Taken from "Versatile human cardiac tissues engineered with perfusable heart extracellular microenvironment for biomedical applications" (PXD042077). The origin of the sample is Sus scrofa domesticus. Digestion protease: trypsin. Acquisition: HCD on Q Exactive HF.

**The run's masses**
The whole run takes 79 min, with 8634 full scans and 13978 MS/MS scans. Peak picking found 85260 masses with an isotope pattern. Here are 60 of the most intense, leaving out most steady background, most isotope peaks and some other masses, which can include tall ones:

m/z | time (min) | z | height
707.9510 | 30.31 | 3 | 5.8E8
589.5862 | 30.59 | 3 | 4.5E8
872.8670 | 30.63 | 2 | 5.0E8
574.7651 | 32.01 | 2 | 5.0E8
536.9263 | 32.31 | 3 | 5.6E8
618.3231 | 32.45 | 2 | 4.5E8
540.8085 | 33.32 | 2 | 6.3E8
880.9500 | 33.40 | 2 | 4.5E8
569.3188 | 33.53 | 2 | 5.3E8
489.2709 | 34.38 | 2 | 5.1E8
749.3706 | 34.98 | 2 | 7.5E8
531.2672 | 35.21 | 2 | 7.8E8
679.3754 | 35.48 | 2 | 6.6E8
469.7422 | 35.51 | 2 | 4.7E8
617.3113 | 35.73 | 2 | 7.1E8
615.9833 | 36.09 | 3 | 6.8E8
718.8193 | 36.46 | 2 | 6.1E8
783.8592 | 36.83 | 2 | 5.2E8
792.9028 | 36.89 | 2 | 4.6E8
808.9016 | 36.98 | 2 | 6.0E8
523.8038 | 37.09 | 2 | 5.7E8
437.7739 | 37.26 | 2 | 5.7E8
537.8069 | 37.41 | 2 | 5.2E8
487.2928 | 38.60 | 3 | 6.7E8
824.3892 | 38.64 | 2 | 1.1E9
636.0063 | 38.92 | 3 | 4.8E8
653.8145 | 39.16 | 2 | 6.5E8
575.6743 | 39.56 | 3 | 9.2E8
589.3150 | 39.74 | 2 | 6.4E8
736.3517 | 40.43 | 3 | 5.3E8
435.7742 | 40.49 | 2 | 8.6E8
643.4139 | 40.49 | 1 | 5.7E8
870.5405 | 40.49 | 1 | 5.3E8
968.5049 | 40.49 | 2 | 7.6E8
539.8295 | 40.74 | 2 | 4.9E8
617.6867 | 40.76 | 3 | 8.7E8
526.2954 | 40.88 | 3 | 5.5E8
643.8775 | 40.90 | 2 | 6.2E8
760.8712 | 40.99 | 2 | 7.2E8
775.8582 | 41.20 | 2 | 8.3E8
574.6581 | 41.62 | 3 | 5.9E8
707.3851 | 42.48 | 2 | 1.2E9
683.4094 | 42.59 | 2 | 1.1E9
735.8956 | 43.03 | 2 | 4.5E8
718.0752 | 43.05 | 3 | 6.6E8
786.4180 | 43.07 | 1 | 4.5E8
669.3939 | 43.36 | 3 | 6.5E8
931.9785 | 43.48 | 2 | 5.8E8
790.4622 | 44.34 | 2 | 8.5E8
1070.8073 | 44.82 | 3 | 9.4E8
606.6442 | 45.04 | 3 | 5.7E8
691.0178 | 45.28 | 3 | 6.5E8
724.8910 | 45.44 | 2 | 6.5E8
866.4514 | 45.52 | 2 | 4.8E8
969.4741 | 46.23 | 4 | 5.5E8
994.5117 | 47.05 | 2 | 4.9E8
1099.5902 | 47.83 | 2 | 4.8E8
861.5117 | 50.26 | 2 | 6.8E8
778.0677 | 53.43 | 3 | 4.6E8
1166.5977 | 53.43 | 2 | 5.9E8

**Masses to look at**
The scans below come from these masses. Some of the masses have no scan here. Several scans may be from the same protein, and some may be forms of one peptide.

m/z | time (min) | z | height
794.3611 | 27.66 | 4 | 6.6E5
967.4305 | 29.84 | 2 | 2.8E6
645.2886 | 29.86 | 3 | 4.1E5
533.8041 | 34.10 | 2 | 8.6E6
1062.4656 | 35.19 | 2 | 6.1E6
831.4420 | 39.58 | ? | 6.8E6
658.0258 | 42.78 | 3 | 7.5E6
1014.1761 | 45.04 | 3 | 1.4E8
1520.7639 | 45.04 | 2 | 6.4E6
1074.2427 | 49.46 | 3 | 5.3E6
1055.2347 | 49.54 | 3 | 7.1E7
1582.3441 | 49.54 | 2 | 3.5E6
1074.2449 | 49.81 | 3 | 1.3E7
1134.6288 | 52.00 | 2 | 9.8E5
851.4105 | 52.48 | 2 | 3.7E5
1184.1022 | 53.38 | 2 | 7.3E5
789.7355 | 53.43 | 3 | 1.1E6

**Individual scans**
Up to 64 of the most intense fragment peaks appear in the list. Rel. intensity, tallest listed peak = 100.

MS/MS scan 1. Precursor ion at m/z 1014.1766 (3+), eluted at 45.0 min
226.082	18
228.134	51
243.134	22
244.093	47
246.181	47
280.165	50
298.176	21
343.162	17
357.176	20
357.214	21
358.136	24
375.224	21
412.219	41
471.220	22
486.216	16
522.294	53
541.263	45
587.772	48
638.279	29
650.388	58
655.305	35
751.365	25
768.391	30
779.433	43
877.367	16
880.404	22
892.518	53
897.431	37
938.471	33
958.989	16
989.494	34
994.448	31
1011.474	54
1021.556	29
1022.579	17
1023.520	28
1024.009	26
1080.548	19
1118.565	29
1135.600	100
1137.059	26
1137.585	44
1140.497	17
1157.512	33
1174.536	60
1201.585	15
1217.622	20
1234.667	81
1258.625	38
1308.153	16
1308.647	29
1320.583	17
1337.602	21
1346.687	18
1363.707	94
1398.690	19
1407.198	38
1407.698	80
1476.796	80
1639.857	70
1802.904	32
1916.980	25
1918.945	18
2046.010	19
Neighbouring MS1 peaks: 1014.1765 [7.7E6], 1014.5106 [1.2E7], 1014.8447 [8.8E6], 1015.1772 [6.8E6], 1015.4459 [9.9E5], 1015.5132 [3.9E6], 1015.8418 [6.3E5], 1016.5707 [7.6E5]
Suggested sequence: NIPTVNENLENYYLEVNELEKFEVK
Posterior probability: 99%
Source protein: Lumican (LUM, A0A8D1H059)
Interpreted peaks:
246.181,y2
375.224,y3
522.294,y4
650.388,y5
779.433,y6
892.518,y7
1021.556,y8
1135.600,y9
1234.667,y10
1363.707,y11
1476.796,y12
1639.857,y13
1802.904,y14
1916.980,y15
958.989,y15^2
2046.010,y16
1023.520,y16^2
1137.059,y18^2
1201.585,y19^2
1258.625,y20^2
1308.153,y21^2
1407.198,y23^2
938.471,y23^3
228.134,b2
768.391,b7
357.214,y3-18
1118.565,y9-17
1346.687,y11-17
1398.690,y23-17^2
751.365,b7-17
226.082,internal NE-18
243.134,internal LE
244.093,internal NE
280.165,internal PTV-18
298.176,internal PTV
343.162,internal VNE
357.176,internal ENL
358.136,internal NEN
412.219,internal PTVN
471.220,internal NENL
541.263,internal PTVNE
655.305,internal PTVNEN
1308.647,y21^2 iso1
1407.698,y23^2 iso1

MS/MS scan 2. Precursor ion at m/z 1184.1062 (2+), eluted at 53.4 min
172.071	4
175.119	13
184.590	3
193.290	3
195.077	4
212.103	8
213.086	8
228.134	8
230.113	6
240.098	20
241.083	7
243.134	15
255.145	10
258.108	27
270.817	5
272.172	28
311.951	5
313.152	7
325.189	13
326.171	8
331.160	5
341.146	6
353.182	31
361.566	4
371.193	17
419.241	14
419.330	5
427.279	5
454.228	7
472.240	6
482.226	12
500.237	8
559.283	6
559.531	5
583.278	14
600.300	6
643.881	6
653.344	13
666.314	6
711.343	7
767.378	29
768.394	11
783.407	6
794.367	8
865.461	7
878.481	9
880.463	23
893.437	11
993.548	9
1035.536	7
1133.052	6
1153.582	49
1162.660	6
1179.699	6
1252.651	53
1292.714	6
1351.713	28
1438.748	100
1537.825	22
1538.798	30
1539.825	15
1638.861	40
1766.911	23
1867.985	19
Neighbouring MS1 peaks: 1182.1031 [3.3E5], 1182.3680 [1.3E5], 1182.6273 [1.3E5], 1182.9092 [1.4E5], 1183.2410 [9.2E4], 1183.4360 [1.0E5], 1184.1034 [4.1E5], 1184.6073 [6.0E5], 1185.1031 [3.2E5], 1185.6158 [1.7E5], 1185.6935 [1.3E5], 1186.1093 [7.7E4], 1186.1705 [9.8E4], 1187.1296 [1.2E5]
Suggested sequence: EQLETQTVSVVC(+57.02)LLNSFFPR
Posterior probability: 99%
Source protein: Ig-like domain-containing protein (A0A4X1W4H6)
Interpreted peaks:
175.119,y1
272.172,y2
419.241,y3
653.344,y5
767.378,y6
880.463,y7
993.548,y8
1153.582,y9
1252.651,y10
1351.713,y11
1438.748,y12
1537.825,y13
1638.861,y14
1766.911,y15
1867.985,y16
258.108,b2
371.193,b3
500.237,b4
255.145,y2-17
240.098,b2-18
241.083,b2-17
353.182,b3-18
482.226,b4-18
583.278,b5-18
711.343,b6-18
230.113,a2
472.240,a4
228.134,internal LN
243.134,internal LE
313.152,internal TQT-18
331.160,internal TQT

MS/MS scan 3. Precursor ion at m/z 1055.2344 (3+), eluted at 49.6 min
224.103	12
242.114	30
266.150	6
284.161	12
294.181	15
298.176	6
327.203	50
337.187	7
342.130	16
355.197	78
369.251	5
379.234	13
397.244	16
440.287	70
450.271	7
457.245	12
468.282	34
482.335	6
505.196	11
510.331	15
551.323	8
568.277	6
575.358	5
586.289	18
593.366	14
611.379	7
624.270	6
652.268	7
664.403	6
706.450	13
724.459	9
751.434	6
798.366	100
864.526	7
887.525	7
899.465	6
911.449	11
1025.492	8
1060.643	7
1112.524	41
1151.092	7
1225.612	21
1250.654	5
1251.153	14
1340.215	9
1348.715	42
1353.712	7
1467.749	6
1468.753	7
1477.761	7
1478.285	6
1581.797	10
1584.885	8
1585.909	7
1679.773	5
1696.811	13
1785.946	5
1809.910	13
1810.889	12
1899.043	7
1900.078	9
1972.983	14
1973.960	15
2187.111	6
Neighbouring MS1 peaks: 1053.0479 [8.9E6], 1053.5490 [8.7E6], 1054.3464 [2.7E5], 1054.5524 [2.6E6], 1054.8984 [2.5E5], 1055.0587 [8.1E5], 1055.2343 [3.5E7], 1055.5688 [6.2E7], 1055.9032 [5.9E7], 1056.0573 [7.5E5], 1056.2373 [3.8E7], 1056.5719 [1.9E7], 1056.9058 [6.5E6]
Suggested sequence: LPSGLPVSLLTLYLDNNKISNIPDEYFK
Posterior probability: 99%
Source protein: Lumican (LUM, A0A8D1H059)
Interpreted peaks:
294.181,y2
457.245,y3
586.289,y4
798.366,y6
911.449,y7
1025.492,y8
1112.524,y9
1225.612,y10
1353.712,y11
1467.749,y12
1581.797,y13
1696.811,y14
1809.910,y15
1972.983,y16
2187.111,y18
1250.654,y21^2
1348.715,y23^2
298.176,b3
355.197,b4
468.282,b5
664.403,b7
751.434,b8
864.526,b9
568.277,y4-18
1340.215,y23-17^2
337.187,b4-18
450.271,b5-18
1060.643,b11-18
327.203,a4
440.287,a5
224.103,internal PSG-18
242.114,internal PSG
266.150,internal PVS-18
284.161,internal PVS
342.130,internal PDE
397.244,internal LPVS
505.196,internal PDEY
510.331,internal PVSLL
551.323,internal PSGLPV
611.379,internal PVSLLT
1251.153,y21^2 iso1
1468.753,y12 iso1

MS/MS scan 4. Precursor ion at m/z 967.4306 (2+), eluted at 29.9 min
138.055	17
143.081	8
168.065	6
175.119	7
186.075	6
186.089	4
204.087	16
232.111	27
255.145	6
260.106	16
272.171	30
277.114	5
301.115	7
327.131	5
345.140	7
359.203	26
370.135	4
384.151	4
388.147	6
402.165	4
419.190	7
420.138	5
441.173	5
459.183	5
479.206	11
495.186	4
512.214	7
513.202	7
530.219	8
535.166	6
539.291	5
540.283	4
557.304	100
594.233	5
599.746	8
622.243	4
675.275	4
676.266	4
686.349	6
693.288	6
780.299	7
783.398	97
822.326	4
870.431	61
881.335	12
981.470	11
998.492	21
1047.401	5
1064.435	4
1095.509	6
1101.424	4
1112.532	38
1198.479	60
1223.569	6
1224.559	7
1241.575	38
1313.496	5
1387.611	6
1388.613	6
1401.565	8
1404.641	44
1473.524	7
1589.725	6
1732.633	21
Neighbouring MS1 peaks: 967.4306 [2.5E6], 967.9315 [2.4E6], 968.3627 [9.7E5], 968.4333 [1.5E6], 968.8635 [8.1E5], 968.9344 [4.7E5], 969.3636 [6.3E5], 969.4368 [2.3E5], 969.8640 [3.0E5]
Suggested sequence: AASDGQYENQSPEPTSPR
Posterior probability: 99%
Source protein: Tensin 1 (A0A8D1EGZ7)
Interpreted peaks:
175.119,y1
272.171,y2
359.203,y3
557.304,y5
686.349,y6
783.398,y7
870.431,y8
998.492,y9
1112.532,y10
1241.575,y11
1404.641,y12
1589.725,y14
143.081,b2
345.140,b4
402.165,b5
530.219,b6
693.288,b7
822.326,b8
1064.435,b10
255.145,y2-17
539.291,y5-18
540.283,y5-17
981.470,y9-17
1095.509,y10-17
1223.569,y11-18
1224.559,y11-17
1387.611,y12-17
327.131,b4-18
384.151,b5-18
512.214,b6-18
675.275,b7-18
676.266,b7-17
1047.401,b10-17
186.089,internal GQ
301.115,internal DGQ
388.147,internal SDGQ
459.183,internal ENQS
1388.613,y12-17 iso1

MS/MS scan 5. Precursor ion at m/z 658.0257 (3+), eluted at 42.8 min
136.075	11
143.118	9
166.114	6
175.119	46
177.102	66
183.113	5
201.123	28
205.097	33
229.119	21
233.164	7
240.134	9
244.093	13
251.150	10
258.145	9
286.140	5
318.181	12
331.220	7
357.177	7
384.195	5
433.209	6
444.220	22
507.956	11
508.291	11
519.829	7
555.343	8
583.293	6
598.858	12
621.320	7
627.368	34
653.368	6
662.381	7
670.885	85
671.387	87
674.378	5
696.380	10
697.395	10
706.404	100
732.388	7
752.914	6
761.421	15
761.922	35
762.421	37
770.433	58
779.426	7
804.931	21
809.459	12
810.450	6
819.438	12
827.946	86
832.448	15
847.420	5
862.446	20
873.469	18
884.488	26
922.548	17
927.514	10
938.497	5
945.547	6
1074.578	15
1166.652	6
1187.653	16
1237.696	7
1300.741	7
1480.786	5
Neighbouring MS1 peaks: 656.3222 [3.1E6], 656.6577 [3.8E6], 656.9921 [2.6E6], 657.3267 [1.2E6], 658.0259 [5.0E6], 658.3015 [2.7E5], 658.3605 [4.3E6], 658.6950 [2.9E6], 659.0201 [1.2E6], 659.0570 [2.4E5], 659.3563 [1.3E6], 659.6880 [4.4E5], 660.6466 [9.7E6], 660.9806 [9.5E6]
Suggested sequence: GFLDQASGSAVLLLRPGDR
Posterior probability: 99%
Source protein: Collagen type VIII alpha 1 chain (COL8A1, A0A8D1NCJ8)
Interpreted peaks:
175.119,y1
444.220,y4
519.829,y9^2
555.343,y10^2
598.858,y11^2
627.368,y12^2
670.885,y13^2
706.404,y14^2
770.433,y15^2
827.946,y16^2
884.488,y17^2
205.097,b2
318.181,b3
433.209,b4
583.293,y5-17
696.380,y6-17
809.459,y7-17
922.548,y8-17
697.395,y14-18^2
761.421,y15-18^2
761.922,y15-17^2
819.438,y16-17^2
177.102,a2
201.123,internal LD-28
229.119,internal LD
240.134,internal SAV-18
244.093,internal DQ
258.145,internal SAV
357.177,internal LDQ
671.387,y13^2 iso1
762.421,y15-17^2 iso1

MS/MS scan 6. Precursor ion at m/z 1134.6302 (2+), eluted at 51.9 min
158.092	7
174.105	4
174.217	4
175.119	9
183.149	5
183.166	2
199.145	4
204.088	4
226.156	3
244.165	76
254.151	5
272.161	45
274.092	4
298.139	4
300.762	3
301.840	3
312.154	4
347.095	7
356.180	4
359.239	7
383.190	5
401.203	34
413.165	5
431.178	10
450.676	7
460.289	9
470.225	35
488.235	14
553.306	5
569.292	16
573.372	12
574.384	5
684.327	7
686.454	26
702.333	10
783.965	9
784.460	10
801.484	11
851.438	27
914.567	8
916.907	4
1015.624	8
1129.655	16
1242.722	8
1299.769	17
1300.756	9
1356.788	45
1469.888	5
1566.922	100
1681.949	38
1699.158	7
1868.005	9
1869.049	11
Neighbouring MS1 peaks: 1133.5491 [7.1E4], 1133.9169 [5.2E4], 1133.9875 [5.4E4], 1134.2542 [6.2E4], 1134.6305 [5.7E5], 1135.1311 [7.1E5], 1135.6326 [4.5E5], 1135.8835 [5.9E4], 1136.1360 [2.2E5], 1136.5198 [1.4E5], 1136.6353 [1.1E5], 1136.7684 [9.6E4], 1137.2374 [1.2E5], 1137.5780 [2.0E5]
Suggested sequence: (+57.02)-TLESVDPLGGLNTIDILTAIR
Posterior probability: 65%
Source protein: Dynamin-1-like protein (A0A4X1VVA7), if the peptide is right
Interpreted peaks:
175.119,y1
359.239,y3
460.289,y4
573.372,y5
686.454,y6
801.484,y7
914.567,y8
1015.624,y9
1129.655,y10
1299.769,y12
1356.788,y13
1469.888,y14
1566.922,y15
783.965,y15^2
1681.949,y16
272.161,b2
401.203,b3
488.235,b4
702.333,b6
158.092,y1-17
784.460,y7-17
254.151,b2-18
383.190,b3-18
470.225,b4-18
569.292,b5-18
684.327,b6-18
244.165,a2
312.154,internal VDP
431.178,internal ESVD

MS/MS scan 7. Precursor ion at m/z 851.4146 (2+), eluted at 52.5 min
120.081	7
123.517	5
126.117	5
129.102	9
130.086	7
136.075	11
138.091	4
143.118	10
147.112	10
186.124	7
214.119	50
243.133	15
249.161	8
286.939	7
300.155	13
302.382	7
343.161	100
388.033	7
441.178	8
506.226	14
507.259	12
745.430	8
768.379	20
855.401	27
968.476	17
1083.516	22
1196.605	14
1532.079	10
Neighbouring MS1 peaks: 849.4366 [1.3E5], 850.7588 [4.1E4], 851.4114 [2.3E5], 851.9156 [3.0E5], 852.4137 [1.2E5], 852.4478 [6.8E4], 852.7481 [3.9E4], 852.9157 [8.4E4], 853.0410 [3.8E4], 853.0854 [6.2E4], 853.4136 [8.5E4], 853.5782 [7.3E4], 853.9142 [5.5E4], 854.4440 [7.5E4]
Suggested sequence: (+43.01)-GLEYLDLSFNQMTK
Posterior probability: 85%
Source protein: Lumican (LUM, A0A8D1H059)
Interpreted peaks:
147.112,y1
507.259,y4
768.379,y6
855.401,y7
968.476,y8
1083.516,y9
1196.605,y10
214.119,b2
343.161,b3
506.226,b4
129.102,y1-18
130.086,y1-17
186.124,a2
243.133,internal LE
120.081,F immonium
136.075,Y immonium

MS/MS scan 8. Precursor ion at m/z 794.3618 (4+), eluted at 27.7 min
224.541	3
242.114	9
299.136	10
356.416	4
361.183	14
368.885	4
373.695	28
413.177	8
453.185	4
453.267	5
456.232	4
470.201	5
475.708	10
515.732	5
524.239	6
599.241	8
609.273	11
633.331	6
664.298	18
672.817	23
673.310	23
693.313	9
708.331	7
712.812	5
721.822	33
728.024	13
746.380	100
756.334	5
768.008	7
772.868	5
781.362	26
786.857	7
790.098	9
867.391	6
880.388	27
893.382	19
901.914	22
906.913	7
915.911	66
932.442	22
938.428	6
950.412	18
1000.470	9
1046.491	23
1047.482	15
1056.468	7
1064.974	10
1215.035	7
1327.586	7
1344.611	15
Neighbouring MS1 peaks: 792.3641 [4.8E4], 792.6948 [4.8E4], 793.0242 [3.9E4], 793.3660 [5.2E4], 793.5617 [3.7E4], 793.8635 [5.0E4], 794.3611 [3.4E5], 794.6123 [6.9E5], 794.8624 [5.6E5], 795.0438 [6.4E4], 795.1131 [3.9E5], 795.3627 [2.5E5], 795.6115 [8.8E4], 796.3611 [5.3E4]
Suggested sequence: no peptide assigned

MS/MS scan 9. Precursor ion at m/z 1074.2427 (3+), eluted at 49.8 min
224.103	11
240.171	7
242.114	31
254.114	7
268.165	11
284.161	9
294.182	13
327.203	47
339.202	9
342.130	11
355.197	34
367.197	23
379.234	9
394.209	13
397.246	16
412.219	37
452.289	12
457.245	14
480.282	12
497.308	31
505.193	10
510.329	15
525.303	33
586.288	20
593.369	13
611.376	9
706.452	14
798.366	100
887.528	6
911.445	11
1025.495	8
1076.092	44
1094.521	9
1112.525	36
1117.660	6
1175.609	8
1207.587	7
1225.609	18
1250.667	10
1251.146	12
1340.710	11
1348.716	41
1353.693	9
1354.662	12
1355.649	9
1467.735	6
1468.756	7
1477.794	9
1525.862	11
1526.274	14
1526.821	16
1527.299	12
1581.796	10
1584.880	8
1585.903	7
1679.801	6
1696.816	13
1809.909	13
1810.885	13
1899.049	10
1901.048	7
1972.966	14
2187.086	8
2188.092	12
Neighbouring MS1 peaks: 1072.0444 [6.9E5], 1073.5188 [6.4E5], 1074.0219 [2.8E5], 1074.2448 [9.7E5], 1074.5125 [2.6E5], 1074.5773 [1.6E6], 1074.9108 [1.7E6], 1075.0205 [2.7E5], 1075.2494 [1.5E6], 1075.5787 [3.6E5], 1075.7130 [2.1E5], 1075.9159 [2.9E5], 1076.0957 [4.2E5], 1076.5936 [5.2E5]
Relative to scan 3, this peptide measures about 57.02 Da heavier. Shared peaks include that scan's y11, y12, y13, y14, y15, y16, y18 and y23^2. Moved by the same mass: that scan's b3 to 355.197, b4 to 412.219, b5 to 525.303.
Suggested sequence: (+57.02)-LPSGLPVSLLTLYLDNNKISNIPDEYFK
Posterior probability: 75%
Source protein: Lumican (LUM, A0A8D1H059), if the peptide is right
Interpreted peaks:
294.182,y2
457.245,y3
586.288,y4
798.366,y6
911.445,y7
1025.495,y8
1112.525,y9
1225.609,y10
1353.693,y11
1467.735,y12
1581.796,y13
1696.816,y14
1809.909,y15
1972.966,y16
2187.086,y18
1348.716,y23^2
268.165,b2
355.197,b3
412.219,b4
525.303,b5
1094.521,y9-18
1679.801,y14-17
1468.756,y26-17^2
394.209,b4-18
1117.660,b11-18
240.171,a2
327.203,a3
497.308,a5
224.103,internal PSG-18
242.114,internal PSG
284.161,internal PVS
342.130,internal PDE
397.246,internal LPVS
505.193,internal PDEY
510.329,internal PVSLL
611.376,internal PVSLLT
2188.092,y18 iso1

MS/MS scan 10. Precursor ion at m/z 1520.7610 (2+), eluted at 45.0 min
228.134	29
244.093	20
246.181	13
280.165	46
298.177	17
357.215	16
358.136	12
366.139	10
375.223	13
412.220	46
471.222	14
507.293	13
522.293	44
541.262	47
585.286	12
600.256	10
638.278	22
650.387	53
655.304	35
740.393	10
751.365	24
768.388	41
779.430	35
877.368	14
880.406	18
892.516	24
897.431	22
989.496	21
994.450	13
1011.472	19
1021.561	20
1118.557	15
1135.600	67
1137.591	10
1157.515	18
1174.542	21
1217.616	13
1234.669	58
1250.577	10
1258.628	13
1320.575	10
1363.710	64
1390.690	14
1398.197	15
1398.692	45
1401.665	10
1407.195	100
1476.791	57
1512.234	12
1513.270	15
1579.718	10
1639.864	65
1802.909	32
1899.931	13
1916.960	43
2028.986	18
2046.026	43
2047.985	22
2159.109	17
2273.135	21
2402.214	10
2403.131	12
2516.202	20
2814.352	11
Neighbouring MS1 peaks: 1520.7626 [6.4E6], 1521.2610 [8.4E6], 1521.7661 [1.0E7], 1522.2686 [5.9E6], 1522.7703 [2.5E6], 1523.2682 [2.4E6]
The same neutral mass as scan 1, in a different charge state and at about the same time. The peaks in common include scan 1's y11, y12, y13, y14, y15, y16, y20^2 and y23^2.
Suggested sequence: NIPTVNENLENYYLEVNELEKFEVK
Posterior probability: 99%
Source protein: Lumican (LUM, A0A8D1H059)
Interpreted peaks:
246.181,y2
375.223,y3
522.293,y4
650.387,y5
779.430,y6
892.516,y7
1021.561,y8
1135.600,y9
1234.669,y10
1363.710,y11
1476.791,y12
1639.864,y13
1802.909,y14
1916.960,y15
2046.026,y16
2159.109,y17
2273.135,y18
2516.202,y20
1258.628,y20^2
1407.195,y23^2
228.134,b2
768.388,b7
1401.665,b12
357.215,y3-18
1899.931,y15-17
2028.986,y16-17
1398.692,y23-17^2
507.293,b5-18
751.365,b7-17
740.393,a7
1512.234,precursor-17^2
244.093,internal NE
280.165,internal PTV-18
298.177,internal PTV
358.136,internal NEN
412.220,internal PTVN
471.222,internal NENL
541.262,internal PTVNE
655.304,internal PTVNEN

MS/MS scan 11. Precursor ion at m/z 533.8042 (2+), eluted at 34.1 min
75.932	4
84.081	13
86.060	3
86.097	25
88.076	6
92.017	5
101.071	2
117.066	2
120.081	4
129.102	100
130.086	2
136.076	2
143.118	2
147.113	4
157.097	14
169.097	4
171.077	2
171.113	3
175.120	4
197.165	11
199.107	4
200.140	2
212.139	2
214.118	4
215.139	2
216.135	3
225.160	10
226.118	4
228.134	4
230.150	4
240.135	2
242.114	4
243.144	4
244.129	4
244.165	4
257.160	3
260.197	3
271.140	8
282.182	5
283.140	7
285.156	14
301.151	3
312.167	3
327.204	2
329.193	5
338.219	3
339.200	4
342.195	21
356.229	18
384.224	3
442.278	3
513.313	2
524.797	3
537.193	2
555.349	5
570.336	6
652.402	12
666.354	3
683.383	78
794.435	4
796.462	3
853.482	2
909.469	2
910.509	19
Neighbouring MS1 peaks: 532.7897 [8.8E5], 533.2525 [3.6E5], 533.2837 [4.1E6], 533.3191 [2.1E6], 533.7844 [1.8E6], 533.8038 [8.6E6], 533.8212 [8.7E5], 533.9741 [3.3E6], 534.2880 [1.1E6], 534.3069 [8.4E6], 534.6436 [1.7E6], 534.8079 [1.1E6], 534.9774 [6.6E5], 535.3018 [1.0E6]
Suggested sequence: GVGGLP(+15.99)GALGPR
Posterior probability: 90%
Source protein: Collagen type VIII alpha 1 chain (COL8A1, A0A8D1NCJ8)
Interpreted peaks:
175.120,y1
329.193,y3
442.278,y4
513.313,y5
570.336,y6
683.383,y7
342.195,y7^2
796.462,y8
853.482,y9
910.509,y10
157.097,b2
214.118,b3
271.140,b4
384.224,b5
312.167,y3-17
666.354,y7-17
129.102,a2
243.144,a4
356.229,a5
524.797,precursor-18^2
143.118,internal GL-28
171.077,internal P(+15.99)G
171.113,internal GL
228.134,internal GGL
242.114,internal P(+15.99)GA
327.204,internal VGGL
339.200,internal ALGP
86.097,L/I immonium

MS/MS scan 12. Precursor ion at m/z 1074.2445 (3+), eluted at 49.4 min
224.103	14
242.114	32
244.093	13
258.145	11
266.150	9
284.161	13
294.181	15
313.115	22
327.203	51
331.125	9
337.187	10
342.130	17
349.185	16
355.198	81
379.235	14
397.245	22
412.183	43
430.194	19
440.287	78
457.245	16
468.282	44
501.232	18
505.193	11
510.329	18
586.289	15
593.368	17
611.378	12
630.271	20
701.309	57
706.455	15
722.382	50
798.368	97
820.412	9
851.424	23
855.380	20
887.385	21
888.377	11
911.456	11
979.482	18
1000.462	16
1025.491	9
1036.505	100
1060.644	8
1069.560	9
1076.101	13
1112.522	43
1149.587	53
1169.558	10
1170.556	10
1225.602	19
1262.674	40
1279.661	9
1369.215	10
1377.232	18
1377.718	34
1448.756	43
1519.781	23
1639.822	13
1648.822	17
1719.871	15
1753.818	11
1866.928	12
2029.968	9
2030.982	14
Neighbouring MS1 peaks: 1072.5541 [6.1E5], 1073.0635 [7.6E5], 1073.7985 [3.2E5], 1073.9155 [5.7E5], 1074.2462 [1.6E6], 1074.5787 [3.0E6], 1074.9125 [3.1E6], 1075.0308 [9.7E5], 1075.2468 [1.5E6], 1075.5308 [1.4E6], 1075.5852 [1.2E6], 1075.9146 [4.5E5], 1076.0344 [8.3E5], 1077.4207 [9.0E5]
Relative to scan 3, this peptide measures about 57.03 Da heavier. Recurring here: scan 3's y2, y3, y4, y6, y7, y8, y9 and y10. Shifted by that mass, divided by the ion's charge: scan 3's y14 to 1753.818, y15 to 1866.928, y23^2 to 1377.232.
Suggested sequence: LPSGLPVSLLTLYLDNNK(+57.02)ISNIPDEYFK
Posterior probability: 50%
Alternative assignments: LPSGLPVSLLTLYLD(+57.02)NNKISNIPDEYFK (20%)
Source protein: Lumican (LUM, A0A8D1H059), if the peptide is right
Interpreted peaks (top candidate):
294.181,y2
457.245,y3
586.289,y4
701.309,y5
798.368,y6
911.456,y7
1025.491,y8
1112.522,y9
1225.602,y10
1753.818,y14
1866.928,y15
2029.968,y16
1377.232,y23^2
355.198,b4
468.282,b5
337.187,b4-18
1060.644,b11-18
327.203,a4
440.287,a5
224.103,internal PSG-18
242.114,internal PSG
258.145,internal SGL
266.150,internal PVS-18
284.161,internal PVS
342.130,internal PDE
397.245,internal LPVS
505.193,internal PDEY
510.329,internal PVSLL
611.378,internal PVSLLT
2030.982,y16 iso1

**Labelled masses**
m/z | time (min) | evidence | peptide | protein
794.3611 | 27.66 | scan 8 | not assigned | -
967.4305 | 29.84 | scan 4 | AASDGQYENQSPEPTSPR | Tensin 1 (A0A8D1EGZ7)
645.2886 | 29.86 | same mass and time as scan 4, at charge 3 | AASDGQYENQSPEPTSPR | Tensin 1 (A0A8D1EGZ7)
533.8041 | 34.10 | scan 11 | GVGGLP(+15.99)GALGPR | COL8A1
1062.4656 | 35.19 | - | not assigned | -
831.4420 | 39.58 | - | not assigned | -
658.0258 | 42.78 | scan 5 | GFLDQASGSAVLLLRPGDR | COL8A1
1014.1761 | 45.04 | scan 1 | NIPTVNENLENYYLEVNELEKFEVK | LUM
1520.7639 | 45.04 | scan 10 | NIPTVNENLENYYLEVNELEKFEVK | LUM
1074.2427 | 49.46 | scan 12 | LPSGLPVSLLTLYLDNNK(+57.02)ISNIPDEYFK (uncertain) | LUM, if the peptide is right
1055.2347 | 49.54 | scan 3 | LPSGLPVSLLTLYLDNNKISNIPDEYFK | LUM
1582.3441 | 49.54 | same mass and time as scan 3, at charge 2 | LPSGLPVSLLTLYLDNNKISNIPDEYFK | LUM
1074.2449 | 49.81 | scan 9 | (+57.02)-LPSGLPVSLLTLYLDNNKISNIPDEYFK (uncertain) | LUM, if the peptide is right
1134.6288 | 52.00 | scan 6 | (+57.02)-TLESVDPLGGLNTIDILTAIR (uncertain) | Dynamin-1-like protein (A0A4X1VVA7), if the peptide is right
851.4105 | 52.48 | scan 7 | (+43.01)-GLEYLDLSFNQMTK | LUM
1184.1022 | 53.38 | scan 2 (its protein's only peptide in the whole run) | EQLETQTVSVVC(+57.02)LLNSFFPR | Ig-like domain-containing protein (A0A4X1W4H6) (rests on one peptide)
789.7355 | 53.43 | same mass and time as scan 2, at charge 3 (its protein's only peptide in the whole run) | EQLETQTVSVVC(+57.02)LLNSFFPR | Ig-like domain-containing protein (A0A4X1W4H6) (rests on one peptide)

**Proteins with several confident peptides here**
- Scans 1, 3, 7 and 10: 3 peptides of Lumican (LUM, A0A8D1H059). These scans cover residues 197-238 and 280-304 of its 350 residues. Scans 9 and 12 may belong here too.
- Scans 5 and 11: 2 peptides of Collagen type VIII alpha 1 chain (COL8A1, A0A8D1NCJ8). These scans cover residues 378-389 and 710-728 of its 759 residues.